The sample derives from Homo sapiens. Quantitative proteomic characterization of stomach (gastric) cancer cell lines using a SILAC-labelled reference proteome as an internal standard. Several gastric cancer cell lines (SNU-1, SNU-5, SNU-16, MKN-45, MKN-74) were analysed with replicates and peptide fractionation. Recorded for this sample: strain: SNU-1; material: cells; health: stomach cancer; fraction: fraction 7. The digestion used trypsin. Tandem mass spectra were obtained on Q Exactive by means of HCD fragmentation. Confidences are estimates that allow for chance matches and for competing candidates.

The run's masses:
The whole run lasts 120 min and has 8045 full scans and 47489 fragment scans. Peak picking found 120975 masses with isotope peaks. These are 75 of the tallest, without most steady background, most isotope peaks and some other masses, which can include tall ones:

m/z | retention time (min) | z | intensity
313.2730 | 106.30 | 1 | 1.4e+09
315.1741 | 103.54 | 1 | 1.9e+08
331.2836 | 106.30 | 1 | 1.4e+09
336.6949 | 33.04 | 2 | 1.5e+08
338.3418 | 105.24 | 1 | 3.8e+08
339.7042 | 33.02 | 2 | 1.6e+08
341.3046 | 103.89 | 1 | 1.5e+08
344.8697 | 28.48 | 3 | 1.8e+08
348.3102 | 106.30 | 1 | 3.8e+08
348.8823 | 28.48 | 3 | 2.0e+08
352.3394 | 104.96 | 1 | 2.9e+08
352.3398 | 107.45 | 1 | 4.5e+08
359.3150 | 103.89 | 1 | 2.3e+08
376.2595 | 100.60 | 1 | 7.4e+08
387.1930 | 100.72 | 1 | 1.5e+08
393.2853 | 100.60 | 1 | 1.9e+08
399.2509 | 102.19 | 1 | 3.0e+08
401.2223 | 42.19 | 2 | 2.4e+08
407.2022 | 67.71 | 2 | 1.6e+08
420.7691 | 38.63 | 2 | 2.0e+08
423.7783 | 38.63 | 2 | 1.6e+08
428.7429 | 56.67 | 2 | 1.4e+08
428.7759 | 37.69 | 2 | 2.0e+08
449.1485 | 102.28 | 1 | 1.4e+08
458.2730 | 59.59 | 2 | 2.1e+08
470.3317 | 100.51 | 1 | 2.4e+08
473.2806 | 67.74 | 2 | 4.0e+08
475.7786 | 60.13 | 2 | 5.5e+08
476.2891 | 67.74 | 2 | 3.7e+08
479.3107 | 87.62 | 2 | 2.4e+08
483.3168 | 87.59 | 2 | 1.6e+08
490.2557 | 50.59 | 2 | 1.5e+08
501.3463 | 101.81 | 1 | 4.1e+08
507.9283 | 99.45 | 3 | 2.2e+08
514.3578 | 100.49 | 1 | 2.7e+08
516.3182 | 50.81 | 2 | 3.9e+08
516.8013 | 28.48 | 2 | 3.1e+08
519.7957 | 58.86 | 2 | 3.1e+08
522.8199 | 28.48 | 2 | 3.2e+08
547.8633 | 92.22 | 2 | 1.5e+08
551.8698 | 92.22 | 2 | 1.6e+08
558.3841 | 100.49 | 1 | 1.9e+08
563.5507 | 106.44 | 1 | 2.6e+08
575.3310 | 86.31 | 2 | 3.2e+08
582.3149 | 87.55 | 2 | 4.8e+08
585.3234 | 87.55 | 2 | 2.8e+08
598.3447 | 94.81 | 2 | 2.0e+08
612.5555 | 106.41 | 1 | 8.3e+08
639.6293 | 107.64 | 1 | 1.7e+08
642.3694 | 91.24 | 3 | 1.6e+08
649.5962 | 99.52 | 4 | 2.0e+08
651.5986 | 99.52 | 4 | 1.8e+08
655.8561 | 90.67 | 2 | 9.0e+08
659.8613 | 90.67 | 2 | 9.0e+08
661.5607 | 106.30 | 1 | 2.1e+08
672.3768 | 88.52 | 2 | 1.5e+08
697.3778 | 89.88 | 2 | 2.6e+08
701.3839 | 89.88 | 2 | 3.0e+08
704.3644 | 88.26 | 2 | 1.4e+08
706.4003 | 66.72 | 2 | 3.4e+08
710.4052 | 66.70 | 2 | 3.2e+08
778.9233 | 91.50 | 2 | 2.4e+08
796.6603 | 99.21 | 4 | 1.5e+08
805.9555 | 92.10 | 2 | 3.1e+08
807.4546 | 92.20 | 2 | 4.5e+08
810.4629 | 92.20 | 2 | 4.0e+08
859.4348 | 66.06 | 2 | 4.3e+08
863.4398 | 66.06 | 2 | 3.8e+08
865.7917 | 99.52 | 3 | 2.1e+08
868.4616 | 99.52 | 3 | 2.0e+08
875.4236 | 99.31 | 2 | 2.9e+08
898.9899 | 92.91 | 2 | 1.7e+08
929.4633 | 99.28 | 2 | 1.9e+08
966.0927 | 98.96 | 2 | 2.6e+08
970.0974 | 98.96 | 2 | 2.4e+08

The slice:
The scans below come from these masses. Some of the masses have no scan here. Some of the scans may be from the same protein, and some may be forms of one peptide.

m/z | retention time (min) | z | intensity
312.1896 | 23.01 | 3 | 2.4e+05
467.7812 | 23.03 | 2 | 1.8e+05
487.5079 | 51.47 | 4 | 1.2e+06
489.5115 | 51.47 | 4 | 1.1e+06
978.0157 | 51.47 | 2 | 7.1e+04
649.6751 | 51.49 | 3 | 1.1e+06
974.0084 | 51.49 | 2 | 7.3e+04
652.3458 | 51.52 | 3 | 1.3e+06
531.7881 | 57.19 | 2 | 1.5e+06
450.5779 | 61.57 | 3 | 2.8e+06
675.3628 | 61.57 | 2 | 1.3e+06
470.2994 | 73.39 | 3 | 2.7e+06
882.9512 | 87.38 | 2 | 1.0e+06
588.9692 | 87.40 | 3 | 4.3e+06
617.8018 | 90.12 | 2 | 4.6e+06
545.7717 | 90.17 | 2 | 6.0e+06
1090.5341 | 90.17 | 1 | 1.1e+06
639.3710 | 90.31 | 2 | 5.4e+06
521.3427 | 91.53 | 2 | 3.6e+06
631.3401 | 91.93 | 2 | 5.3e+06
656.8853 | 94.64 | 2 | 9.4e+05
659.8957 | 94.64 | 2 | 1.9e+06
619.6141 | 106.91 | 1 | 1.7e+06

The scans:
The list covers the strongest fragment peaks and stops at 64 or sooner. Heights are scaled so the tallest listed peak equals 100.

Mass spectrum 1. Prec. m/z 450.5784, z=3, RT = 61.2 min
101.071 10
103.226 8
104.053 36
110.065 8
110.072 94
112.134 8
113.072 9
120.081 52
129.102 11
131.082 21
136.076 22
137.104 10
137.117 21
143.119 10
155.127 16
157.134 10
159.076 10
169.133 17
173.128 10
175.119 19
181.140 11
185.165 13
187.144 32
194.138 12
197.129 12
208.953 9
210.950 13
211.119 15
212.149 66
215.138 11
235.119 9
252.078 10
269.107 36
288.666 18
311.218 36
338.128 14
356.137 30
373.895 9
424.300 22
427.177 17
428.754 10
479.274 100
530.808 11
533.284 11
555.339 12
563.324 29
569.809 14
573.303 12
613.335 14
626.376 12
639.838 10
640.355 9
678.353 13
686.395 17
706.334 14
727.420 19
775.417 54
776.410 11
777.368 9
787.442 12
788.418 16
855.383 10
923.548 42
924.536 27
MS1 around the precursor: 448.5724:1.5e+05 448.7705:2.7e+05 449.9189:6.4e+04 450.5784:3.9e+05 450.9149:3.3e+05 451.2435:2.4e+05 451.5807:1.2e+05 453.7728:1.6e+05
Best candidate: ASMHPVTAMLVGK(+8) [99%]
Protein: Leukotriene A-4 hydrolase (LTA4H, P09960)
What each peak is: 155.127 is y1; 212.149 is y2; 311.218 is y3; 424.300 is y4; 555.339 is y5; 626.376 is y6; 727.420 is y7; 923.548 is y9; 530.808 is y10²⁺; 639.838 is y12²⁺; 159.076 is b2; 427.177 is b4; 137.117 is y1-H2O; 194.138 is y2-H2O; 706.334 is b7-H2O; 777.368 is b8-H2O; 131.082 is a2; 338.128 is internal SMH-H2O; 356.137 is internal SMH; 613.335 is internal PVTAML; 104.053 is imm. M; 110.072 is imm. H

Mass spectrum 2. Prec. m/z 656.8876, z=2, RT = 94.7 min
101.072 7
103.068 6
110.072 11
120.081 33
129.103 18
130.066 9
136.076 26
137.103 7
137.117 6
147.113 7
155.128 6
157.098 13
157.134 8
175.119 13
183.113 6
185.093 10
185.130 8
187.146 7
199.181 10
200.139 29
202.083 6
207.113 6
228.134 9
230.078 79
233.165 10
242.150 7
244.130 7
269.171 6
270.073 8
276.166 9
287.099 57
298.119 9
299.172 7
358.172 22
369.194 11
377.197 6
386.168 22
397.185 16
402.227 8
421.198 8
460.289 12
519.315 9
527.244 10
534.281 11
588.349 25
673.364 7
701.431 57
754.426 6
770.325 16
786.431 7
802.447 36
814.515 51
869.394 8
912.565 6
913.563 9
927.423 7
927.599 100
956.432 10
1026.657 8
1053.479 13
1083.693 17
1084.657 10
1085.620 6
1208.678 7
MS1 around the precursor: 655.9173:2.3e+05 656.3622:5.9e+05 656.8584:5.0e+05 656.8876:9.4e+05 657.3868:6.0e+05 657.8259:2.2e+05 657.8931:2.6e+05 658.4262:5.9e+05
Best candidate: NDGVLLLQALTR [90%]
Protein: General vesicular transport factor p115 (USO1, O60763)
What each peak is: 175.119 is y1; 276.166 is y2; 460.289 is y4; 588.349 is y5; 701.431 is y6; 814.515 is y7; 927.599 is y8; 1083.693 is y10; 230.078 is b2; 287.099 is b3; 386.168 is b4; 270.073 is b3-NH3; 202.083 is a2; 358.172 is a4; 129.103 is internal GV-CO; 157.098 is internal GV; 157.134 is internal AL-CO; 185.130 is internal AL; 242.150 is internal LQ; 101.072 is imm. Q

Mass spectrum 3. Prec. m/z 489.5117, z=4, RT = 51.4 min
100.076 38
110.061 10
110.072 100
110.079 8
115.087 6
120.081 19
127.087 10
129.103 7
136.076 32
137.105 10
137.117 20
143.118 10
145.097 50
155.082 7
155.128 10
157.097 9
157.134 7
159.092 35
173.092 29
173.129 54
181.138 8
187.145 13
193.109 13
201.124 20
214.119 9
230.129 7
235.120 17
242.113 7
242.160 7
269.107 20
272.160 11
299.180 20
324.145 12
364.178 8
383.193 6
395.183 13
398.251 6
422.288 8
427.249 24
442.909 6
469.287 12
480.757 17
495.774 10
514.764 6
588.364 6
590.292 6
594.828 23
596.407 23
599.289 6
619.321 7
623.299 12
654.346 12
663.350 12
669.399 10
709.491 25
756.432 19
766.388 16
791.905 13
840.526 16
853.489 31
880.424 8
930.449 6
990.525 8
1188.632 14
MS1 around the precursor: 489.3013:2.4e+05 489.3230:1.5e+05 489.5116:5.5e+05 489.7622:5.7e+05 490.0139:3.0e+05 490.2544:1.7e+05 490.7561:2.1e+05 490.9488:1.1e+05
Best candidate: ATSLAWHPTHPSTVAVGSK(+8) [99%]
Protein: DNA damage-binding protein 2 (DDB2, Q92466)
What each peak is: 155.128 is y1; 242.160 is y2; 299.180 is y3; 398.251 is y4; 469.287 is y5; 669.399 is y7; 756.432 is y8; 853.489 is y9; 427.249 is y9²⁺; 495.774 is y10²⁺; 1188.632 is y12; 594.828 is y12²⁺; 663.350 is y13²⁺; 791.905 is y15²⁺; 173.092 is b2; 137.117 is y1-H2O; 654.346 is y13-H2O²⁺; 155.082 is b2-H2O; 242.113 is b3-H2O; 145.097 is a2; 129.103 is internal VG-CO; 157.097 is internal VG; 173.129 is internal SL-CO; 201.124 is internal SL; 235.120 is internal HP; 272.160 is internal SLA; 324.145 is internal WH; 395.183 is internal AWH; 110.072 is imm. H; 159.092 is imm. W

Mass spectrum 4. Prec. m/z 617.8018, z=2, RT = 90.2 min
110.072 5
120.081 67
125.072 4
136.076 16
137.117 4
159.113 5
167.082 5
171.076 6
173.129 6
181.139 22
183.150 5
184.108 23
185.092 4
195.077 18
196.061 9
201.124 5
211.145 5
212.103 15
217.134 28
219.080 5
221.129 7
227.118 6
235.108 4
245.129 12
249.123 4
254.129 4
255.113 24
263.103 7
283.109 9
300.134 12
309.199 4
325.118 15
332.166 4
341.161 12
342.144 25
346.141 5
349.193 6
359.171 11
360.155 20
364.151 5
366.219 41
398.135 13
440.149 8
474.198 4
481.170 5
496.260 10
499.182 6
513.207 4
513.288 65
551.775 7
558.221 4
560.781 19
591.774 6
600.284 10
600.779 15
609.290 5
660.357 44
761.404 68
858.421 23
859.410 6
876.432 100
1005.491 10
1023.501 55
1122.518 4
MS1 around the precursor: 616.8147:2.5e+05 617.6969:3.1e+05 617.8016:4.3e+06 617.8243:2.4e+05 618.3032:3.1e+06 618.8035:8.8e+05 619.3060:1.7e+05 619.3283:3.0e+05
Best candidate: NPFDTFFGQR(+6) [99%]
Protein: DnaJ homolog subfamily B member 1 (DNAJB1, P25685)
What each peak is: 181.139 is y1; 309.199 is y2; 366.219 is y3; 513.288 is y4; 660.357 is y5; 761.404 is y6; 876.432 is y7; 1023.501 is y8; 560.781 is y9²⁺; 212.103 is b2; 359.171 is b3; 474.198 is b4; 349.193 is y3-NH3; 496.260 is y4-NH3; 858.421 is y7-H2O; 859.410 is y7-NH3; 1005.491 is y8-H2O; 551.775 is y9-H2O²⁺; 195.077 is b2-NH3; 341.161 is b3-H2O; 342.144 is b3-NH3; 558.221 is b5-NH3; 184.108 is a2; 609.290 is precursor-NH3²⁺; 217.134 is internal PF-CO; 221.129 is internal TF-CO; 235.108 is internal FD-CO; 245.129 is internal PF; 249.123 is internal TF; 263.103 is internal FD; 346.141 is internal FDT-H2O; 360.155 is internal PFD; 364.151 is internal FDT; 120.081 is imm. F

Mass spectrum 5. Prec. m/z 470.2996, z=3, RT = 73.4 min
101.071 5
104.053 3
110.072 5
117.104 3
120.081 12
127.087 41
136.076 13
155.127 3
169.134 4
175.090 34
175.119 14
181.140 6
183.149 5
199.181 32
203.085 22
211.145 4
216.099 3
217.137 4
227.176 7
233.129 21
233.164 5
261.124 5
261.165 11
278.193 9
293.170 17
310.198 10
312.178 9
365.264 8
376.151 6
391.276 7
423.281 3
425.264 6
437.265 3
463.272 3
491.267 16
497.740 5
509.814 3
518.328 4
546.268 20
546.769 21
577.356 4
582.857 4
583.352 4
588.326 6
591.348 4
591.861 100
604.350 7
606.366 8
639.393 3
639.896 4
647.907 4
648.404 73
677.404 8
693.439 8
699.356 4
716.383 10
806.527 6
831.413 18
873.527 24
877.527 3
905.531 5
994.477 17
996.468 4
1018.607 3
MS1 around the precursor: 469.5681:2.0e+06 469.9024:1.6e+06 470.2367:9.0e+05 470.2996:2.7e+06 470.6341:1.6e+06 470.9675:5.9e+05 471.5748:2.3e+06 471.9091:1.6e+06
Best candidate: ILFR(+6)PVASQLPR(+6) [99%]
Protein: Prohibitin 1 (PHB1, P35232)
What each peak is: 181.140 is y1; 278.193 is y2; 391.276 is y3; 606.366 is y5; 677.404 is y6; 873.527 is y8; 437.265 is y8²⁺; 518.328 is y9²⁺; 591.861 is y10²⁺; 648.404 is y11²⁺; 227.176 is b2; 1018.607 is b9; 509.814 is b9²⁺; 261.165 is y2-NH3; 582.857 is y10-H2O²⁺; 583.352 is y10-NH3²⁺; 639.393 is y11-H2O²⁺; 639.896 is y11-NH3²⁺; 199.181 is a2; 183.149 is internal LP-CO; 211.145 is internal LP; 216.099 is internal SQ; 310.198 is internal FR(+6); 423.281 is internal LFR(+6); 101.071 is imm. Q; 120.081 is imm. F

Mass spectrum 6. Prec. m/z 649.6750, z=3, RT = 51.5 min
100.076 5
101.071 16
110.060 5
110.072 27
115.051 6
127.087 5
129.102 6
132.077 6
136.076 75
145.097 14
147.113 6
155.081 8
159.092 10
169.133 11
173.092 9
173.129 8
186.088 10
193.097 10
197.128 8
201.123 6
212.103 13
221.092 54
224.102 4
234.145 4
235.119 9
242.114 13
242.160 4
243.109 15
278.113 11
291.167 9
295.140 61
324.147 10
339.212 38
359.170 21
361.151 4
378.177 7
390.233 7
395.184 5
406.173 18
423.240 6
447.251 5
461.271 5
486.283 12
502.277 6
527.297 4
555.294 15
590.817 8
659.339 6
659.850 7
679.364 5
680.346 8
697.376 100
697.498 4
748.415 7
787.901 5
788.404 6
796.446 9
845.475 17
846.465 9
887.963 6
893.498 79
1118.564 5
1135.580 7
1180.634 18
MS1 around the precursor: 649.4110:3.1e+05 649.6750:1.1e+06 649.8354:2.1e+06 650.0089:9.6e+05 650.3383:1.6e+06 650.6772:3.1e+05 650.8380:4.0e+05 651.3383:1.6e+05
Relative to scan 3, this peptide measures about 8.01 Da lighter. Shared peaks include scan 3's b2. Moved by the same mass: that scan's y1 to 147.113, y2 to 234.145, y3 to 291.167, y4 to 390.233, y5 to 461.271.
Best candidate: ATSLAWHPTHPSTVAVGSK [99%]
Protein: DNA damage-binding protein 2 (DDB2, Q92466)
What each peak is: 147.113 is y1; 234.145 is y2; 291.167 is y3; 390.233 is y4; 461.271 is y5; 748.415 is y8; 845.475 is y9; 423.240 is y9²⁺; 1180.634 is y12; 590.817 is y12²⁺; 659.339 is y13²⁺; 787.901 is y15²⁺; 887.963 is y17²⁺; 173.092 is b2; 129.102 is y1-H2O; 155.081 is b2-H2O; 242.114 is b3-H2O; 145.097 is a2; 395.184 is internal AWH; 110.072 is imm. H; 159.092 is imm. W; 788.404 is y15²⁺ isotope

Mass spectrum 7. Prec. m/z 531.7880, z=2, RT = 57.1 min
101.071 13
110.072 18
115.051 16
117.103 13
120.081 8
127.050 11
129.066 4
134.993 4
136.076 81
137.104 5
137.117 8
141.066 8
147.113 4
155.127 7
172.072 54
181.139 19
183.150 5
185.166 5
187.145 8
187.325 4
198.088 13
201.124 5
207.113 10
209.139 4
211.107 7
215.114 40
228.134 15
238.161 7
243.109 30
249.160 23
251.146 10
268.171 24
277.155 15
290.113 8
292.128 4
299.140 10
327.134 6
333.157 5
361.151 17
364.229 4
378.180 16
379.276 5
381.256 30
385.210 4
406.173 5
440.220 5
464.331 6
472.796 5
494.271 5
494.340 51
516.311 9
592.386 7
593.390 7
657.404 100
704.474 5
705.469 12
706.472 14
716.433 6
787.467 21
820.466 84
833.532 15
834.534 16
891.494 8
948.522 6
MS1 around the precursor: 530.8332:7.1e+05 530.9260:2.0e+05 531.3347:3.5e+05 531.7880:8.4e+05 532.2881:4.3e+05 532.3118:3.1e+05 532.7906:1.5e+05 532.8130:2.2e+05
Best candidate: GGGAYYLISR(+6) [99%]
Protein: Solute carrier family 12 member 2 (SLC12A2, P55011) (or a close relative)
What each peak is: 181.139 is y1; 268.171 is y2; 381.256 is y3; 494.340 is y4; 657.404 is y5; 820.466 is y6; 948.522 is y8; 115.051 is b2; 172.072 is b3; 243.109 is b4; 406.173 is b5; 251.146 is y2-NH3; 364.229 is y3-NH3; 494.271 is y9-H2O²⁺; 215.114 is a4; 378.180 is a5; 101.071 is internal GA-CO; 129.066 is internal GA; 201.124 is internal IS; 249.160 is internal YL-CO; 277.155 is internal YL; 292.128 is internal GAY; 299.140 is internal YY-CO; 327.134 is internal YY; 440.220 is internal YYL; 136.076 is imm. Y

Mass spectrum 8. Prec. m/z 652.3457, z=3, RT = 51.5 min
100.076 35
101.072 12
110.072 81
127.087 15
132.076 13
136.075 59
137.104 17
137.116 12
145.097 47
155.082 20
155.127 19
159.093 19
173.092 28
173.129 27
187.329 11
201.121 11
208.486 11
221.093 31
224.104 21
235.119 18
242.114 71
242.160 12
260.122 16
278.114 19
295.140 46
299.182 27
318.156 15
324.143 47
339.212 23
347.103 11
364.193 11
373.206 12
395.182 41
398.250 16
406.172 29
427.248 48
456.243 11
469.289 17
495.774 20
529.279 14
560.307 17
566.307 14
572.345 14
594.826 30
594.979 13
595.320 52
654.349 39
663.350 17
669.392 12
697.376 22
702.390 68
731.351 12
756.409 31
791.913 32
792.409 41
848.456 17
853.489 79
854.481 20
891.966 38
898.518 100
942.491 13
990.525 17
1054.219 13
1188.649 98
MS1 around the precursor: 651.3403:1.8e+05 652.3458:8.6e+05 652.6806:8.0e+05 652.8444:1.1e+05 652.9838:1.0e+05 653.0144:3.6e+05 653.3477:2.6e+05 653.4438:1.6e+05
Same neutral mass as scan 3, in a different charge state and at about the same time. Shared peaks include scan 3's y7, y9, y9²⁺, y10²⁺, y12, y12²⁺, y13²⁺ and y15²⁺.
Best candidate: ATSLAWHPTHPSTVAVGSK(+8) [99%]
Protein: DNA damage-binding protein 2 (DDB2, Q92466)
What each peak is: 155.127 is y1; 242.160 is y2; 299.182 is y3; 398.250 is y4; 469.289 is y5; 669.392 is y7; 853.489 is y9; 427.248 is y9²⁺; 495.774 is y10²⁺; 1188.649 is y12; 594.826 is y12²⁺; 663.350 is y13²⁺; 756.409 is y14²⁺; 791.913 is y15²⁺; 848.456 is y16²⁺; 891.966 is y17²⁺; 942.491 is y18²⁺; 173.092 is b2; 260.122 is b3; 373.206 is b4; 137.116 is y1-H2O; 654.349 is y13-H2O²⁺; 155.082 is b2-H2O; 242.114 is b3-H2O; 145.097 is a2; 235.119 is internal HP; 324.143 is internal WH; 395.182 is internal AWH; 456.243 is internal PSTVA; 110.072 is imm. H; 159.093 is imm. W; 792.409 is y15²⁺ isotope

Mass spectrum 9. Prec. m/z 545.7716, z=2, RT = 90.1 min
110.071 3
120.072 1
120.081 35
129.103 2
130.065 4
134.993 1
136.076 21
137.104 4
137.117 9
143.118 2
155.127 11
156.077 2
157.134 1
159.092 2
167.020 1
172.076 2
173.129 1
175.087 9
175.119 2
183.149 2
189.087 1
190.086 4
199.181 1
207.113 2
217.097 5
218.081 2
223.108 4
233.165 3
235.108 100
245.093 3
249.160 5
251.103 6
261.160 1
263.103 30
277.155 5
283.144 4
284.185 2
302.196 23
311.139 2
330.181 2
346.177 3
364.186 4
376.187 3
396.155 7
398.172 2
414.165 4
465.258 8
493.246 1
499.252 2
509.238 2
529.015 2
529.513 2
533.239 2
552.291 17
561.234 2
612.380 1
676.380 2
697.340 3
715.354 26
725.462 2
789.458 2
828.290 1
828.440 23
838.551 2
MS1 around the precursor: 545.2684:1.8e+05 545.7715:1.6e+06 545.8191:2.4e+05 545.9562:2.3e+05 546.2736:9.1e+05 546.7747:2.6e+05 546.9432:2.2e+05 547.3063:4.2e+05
Best candidate: DFLYSYFK(+8) [99%]
Protein: Leukotriene A-4 hydrolase (LTA4H, P09960)
What each peak is: 155.127 is y1; 302.196 is y2; 465.258 is y3; 552.291 is y4; 715.354 is y5; 828.440 is y6; 263.103 is b2; 376.187 is b3; 137.117 is y1-H2O; 284.185 is y2-H2O; 697.340 is y5-H2O; 245.093 is b2-H2O; 235.108 is a2; 223.108 is internal YS-CO; 233.165 is internal FL-CO; 249.160 is internal LY-CO; 251.103 is internal YS; 261.160 is internal FL; 277.155 is internal LY; 283.144 is internal YF-CO; 311.139 is internal YF; 346.177 is internal LYS-H2O; 364.186 is internal LYS; 396.155 is internal YSY-H2O; 398.172 is internal SYF; 414.165 is internal YSY; 561.234 is internal YSYF; 120.081 is imm. F; 136.076 is imm. Y

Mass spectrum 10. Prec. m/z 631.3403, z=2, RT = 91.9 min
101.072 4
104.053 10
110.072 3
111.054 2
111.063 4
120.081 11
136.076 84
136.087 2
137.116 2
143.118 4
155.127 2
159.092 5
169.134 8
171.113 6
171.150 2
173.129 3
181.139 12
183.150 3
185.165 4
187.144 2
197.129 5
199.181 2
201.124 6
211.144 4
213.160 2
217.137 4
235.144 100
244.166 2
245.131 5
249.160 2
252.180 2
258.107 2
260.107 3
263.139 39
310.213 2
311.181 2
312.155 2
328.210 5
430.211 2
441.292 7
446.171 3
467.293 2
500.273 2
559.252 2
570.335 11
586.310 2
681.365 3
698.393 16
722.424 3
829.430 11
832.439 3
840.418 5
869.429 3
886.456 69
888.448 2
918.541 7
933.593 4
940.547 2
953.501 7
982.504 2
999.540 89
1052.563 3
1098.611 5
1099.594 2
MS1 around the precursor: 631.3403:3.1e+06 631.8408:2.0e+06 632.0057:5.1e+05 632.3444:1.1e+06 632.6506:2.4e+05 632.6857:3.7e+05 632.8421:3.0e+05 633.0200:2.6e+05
Best candidate: YVLGMQELFR(+6) [99%]
Protein: THO complex subunit 3 (THOC3, Q96J01)
What each peak is: 181.139 is y1; 328.210 is y2; 441.292 is y3; 570.335 is y4; 698.393 is y5; 829.430 is y6; 886.456 is y7; 999.540 is y8; 500.273 is y8²⁺; 1098.611 is y9; 263.139 is b2; 311.181 is y2-NH3; 681.365 is y5-NH3; 869.429 is y7-NH3; 982.504 is y8-NH3; 245.131 is b2-H2O; 235.144 is a2; 143.118 is internal LG-CO; 171.113 is internal LG; 185.165 is internal VL-CO; 213.160 is internal VL; 258.107 is internal QE; 260.107 is internal MQ; 430.211 is internal LGMQ; 446.171 is internal GMQE; 101.072 is imm. Q; 104.053 is imm. M; 120.081 is imm. F; 136.076 is imm. Y

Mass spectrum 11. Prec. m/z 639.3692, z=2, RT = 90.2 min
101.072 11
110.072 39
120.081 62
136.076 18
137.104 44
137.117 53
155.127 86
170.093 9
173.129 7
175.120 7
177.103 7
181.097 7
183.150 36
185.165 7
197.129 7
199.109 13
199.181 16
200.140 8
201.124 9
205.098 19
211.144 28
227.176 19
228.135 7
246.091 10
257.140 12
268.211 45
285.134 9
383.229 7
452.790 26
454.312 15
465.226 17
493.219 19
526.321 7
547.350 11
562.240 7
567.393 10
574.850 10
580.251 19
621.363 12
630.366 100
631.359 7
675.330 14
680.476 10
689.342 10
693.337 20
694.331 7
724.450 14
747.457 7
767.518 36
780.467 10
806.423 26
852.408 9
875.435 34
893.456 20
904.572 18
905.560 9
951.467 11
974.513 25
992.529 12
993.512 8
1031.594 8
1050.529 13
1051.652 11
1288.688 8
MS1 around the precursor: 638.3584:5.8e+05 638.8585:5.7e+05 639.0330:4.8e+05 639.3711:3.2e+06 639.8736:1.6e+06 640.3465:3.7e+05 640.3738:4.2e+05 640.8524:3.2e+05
Best candidate: EPFHSILSVLK(+8) [99%]
Protein: NAD(P)H-hydrate epimerase (NAXE, Q8NCW5)
What each peak is: 155.127 is y1; 268.211 is y2; 454.312 is y4; 567.393 is y5; 680.476 is y6; 767.518 is y7; 904.572 is y8; 452.790 is y8²⁺; 1051.652 is y9; 526.321 is y9²⁺; 574.850 is y10²⁺; 137.117 is y1-H2O; 493.219 is b4-H2O; 580.251 is b5-H2O; 693.337 is b6-H2O; 806.423 is b7-H2O; 893.456 is b8-H2O; 992.529 is b9-H2O; 199.109 is a2; 630.366 is precursor-H2O²⁺; 173.129 is internal SI-CO; 199.181 is internal IL-CO; 201.124 is internal SI; 227.176 is internal IL; 257.140 is internal FH-CO; 285.134 is internal FH; 110.072 is imm. H; 120.081 is imm. F

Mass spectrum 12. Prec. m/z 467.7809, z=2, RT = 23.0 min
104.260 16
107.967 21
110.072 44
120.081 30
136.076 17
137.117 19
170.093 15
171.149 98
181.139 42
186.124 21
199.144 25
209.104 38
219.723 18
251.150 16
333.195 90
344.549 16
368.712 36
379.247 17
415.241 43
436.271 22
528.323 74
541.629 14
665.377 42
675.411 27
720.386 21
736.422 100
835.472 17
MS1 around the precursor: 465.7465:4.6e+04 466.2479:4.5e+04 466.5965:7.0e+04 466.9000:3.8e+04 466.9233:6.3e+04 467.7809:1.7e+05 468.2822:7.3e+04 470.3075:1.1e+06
Best candidate: VVAHLYAR(+6) [99%]
Protein: Tudor-interacting repair regulator protein (NUDT16L1, Q9BRJ7)
What each peak is: 181.139 is y1; 415.241 is y3; 528.323 is y4; 665.377 is y5; 333.195 is y5²⁺; 736.422 is y6; 368.712 is y6²⁺; 835.472 is y7; 199.144 is b2; 171.149 is a2; 209.104 is internal AH; 251.150 is internal HL; 110.072 is imm. H; 136.076 is imm. Y

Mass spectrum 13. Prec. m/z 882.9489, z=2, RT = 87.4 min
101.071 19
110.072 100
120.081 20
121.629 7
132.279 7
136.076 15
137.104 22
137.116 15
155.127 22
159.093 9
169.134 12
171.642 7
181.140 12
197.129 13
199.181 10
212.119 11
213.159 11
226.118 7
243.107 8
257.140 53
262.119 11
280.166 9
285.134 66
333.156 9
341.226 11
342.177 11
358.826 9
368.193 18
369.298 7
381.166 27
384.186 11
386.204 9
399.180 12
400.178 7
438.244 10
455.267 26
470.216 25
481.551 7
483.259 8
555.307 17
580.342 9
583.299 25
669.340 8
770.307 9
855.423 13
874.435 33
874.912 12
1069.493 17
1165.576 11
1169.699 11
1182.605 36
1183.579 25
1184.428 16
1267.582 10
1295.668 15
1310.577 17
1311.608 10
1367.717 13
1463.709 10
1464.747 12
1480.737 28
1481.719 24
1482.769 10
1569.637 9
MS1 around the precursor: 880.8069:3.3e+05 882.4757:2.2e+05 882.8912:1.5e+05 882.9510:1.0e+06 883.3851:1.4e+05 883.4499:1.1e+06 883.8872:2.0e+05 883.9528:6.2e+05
Best candidate: HFNALGGWGELQNSVK(+8) [99%]
Protein: Leukotriene A-4 hydrolase (LTA4H, P09960)
What each peak is: 155.127 is y1; 341.226 is y3; 455.267 is y4; 1182.605 is y11; 1295.668 is y12; 1480.737 is y14; 285.134 is b2; 399.180 is b3; 470.216 is b4; 583.299 is b5; 1069.493 is b10; 137.116 is y1-H2O; 438.244 is y4-NH3; 1165.576 is y11-NH3; 1463.709 is y14-NH3; 381.166 is b3-H2O; 257.140 is a2; 555.307 is a5; 874.435 is precursor-NH3²⁺; 243.107 is internal QN; 262.119 is internal FN; 333.156 is internal FNA; 101.071 is imm. Q; 110.072 is imm. H; 120.081 is imm. F; 159.093 is imm. W

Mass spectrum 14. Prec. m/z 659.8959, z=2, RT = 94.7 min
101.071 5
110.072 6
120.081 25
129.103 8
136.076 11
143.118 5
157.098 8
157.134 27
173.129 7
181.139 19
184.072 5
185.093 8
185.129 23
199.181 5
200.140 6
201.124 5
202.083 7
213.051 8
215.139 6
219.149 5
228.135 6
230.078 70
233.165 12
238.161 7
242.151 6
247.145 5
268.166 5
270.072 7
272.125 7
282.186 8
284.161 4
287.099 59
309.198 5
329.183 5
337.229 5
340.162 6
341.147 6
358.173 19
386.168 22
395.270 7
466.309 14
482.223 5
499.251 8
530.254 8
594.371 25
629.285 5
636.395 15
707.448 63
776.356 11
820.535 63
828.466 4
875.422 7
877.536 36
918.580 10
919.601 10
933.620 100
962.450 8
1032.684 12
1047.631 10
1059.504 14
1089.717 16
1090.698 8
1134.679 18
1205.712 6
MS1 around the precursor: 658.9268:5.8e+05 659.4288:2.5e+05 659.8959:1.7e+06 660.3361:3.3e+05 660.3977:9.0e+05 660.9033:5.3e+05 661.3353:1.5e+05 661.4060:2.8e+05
Relative to scan 2, the neutral mass is about 6.02 Da heavier. The peaks in common include that scan's b2, b3 and b4. Shifted by that mass: scan 2's y1 to 181.139, y2 to 282.186, y4 to 466.309, y5 to 594.371, y6 to 707.448.
Best candidate: NDGVLLLQALTR(+6) [99%]
Protein: General vesicular transport factor p115 (USO1, O60763)
What each peak is: 181.139 is y1; 282.186 is y2; 395.270 is y3; 466.309 is y4; 594.371 is y5; 707.448 is y6; 820.535 is y7; 933.620 is y8; 1032.684 is y9; 1089.717 is y10; 230.078 is b2; 287.099 is b3; 386.168 is b4; 499.251 is b5; 213.051 is b2-NH3; 270.072 is b3-NH3; 482.223 is b5-NH3; 202.083 is a2; 358.173 is a4; 129.103 is internal GV-CO; 157.098 is internal GV; 157.134 is internal AL-CO; 185.129 is internal AL; 215.139 is internal LT; 242.151 is internal LQ; 272.125 is internal DGV; 101.071 is imm. Q

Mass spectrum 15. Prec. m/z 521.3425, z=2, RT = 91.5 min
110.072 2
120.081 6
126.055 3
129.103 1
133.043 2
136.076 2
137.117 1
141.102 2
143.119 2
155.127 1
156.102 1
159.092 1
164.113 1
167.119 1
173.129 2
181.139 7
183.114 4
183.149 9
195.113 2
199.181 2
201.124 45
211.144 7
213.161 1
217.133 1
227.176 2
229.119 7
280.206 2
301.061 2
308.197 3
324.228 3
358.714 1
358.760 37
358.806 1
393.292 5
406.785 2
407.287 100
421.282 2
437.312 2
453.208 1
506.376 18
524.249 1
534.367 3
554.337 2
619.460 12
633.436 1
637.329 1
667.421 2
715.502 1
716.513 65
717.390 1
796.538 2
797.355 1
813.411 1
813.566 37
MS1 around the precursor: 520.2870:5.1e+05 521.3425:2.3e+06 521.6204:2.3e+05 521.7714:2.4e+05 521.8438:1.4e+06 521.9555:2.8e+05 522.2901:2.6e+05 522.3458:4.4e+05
Best candidate: DLPPILLVR(+6) [99%]
Protein: Solute carrier family 12 member 2 (SLC12A2, P55011)
What each peak is: 181.139 is y1; 280.206 is y2; 393.292 is y3; 506.376 is y4; 619.460 is y5; 716.513 is y6; 358.760 is y6²⁺; 813.566 is y7; 407.287 is y7²⁺; 229.119 is b2; 164.113 is y1-NH3; 796.538 is y7-NH3; 201.124 is a2; 167.119 is internal PP-CO; 183.149 is internal LP-CO; 195.113 is internal PP; 199.181 is internal IL-CO; 211.144 is internal LP; 213.161 is internal LV; 227.176 is internal IL; 308.197 is internal LPP; 324.228 is internal PIL; 421.282 is internal LPPI; 437.312 is internal PILL; 534.367 is internal PPILL; 633.436 is internal PPILLV

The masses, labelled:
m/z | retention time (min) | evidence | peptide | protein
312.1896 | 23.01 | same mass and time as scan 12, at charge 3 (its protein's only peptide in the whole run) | VVAHLYAR(+6) | NUDT16L1 (rests on one peptide)
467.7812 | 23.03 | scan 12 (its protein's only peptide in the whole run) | VVAHLYAR(+6) | NUDT16L1 (rests on one peptide)
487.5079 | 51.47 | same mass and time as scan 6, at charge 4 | ATSLAWHPTHPSTVAVGSK | DDB2
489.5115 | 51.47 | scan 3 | ATSLAWHPTHPSTVAVGSK(+8) | DDB2
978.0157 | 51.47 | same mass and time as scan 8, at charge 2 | ATSLAWHPTHPSTVAVGSK(+8) | DDB2
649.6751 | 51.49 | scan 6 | ATSLAWHPTHPSTVAVGSK | DDB2
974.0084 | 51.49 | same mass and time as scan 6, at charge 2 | ATSLAWHPTHPSTVAVGSK | DDB2
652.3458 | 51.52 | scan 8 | ATSLAWHPTHPSTVAVGSK(+8) | DDB2
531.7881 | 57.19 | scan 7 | GGGAYYLISR(+6) | SLC12A2 (or a close relative)
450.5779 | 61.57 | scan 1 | ASMHPVTAMLVGK(+8) | LTA4H
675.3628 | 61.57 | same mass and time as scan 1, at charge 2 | ASMHPVTAMLVGK(+8) | LTA4H
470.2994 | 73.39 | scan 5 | ILFR(+6)PVASQLPR(+6) | PHB1
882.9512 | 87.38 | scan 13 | HFNALGGWGELQNSVK(+8) | LTA4H
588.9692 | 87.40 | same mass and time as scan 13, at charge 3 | HFNALGGWGELQNSVK(+8) | LTA4H
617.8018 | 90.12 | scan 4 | NPFDTFFGQR(+6) | DNAJB1
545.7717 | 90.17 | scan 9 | DFLYSYFK(+8) | LTA4H
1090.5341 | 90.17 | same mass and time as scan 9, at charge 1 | DFLYSYFK(+8) | LTA4H
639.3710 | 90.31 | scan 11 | EPFHSILSVLK(+8) | NAXE
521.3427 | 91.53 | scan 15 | DLPPILLVR(+6) | SLC12A2
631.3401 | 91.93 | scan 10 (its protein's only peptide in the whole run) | YVLGMQELFR(+6) | THOC3 (rests on one peptide)
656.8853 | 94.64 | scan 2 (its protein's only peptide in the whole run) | NDGVLLLQALTR | USO1 (rests on one peptide)
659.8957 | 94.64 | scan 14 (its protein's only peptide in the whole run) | NDGVLLLQALTR(+6) | USO1 (rests on one peptide)
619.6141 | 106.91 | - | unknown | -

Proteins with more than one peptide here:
- Scans 1, 9 and 13: 3 peptides of Leukotriene A-4 hydrolase (LTA4H, P09960). These scans cover residues 340-355, 427-434 and 594-606 of its 611 residues.
- Scans 7 and 15: 2 peptides of Solute carrier family 12 member 2 (SLC12A2, P55011). These scans cover residues 349-358 and 1193-1201 of its 1212 residues. 1 of the peptides could also come from a close relative.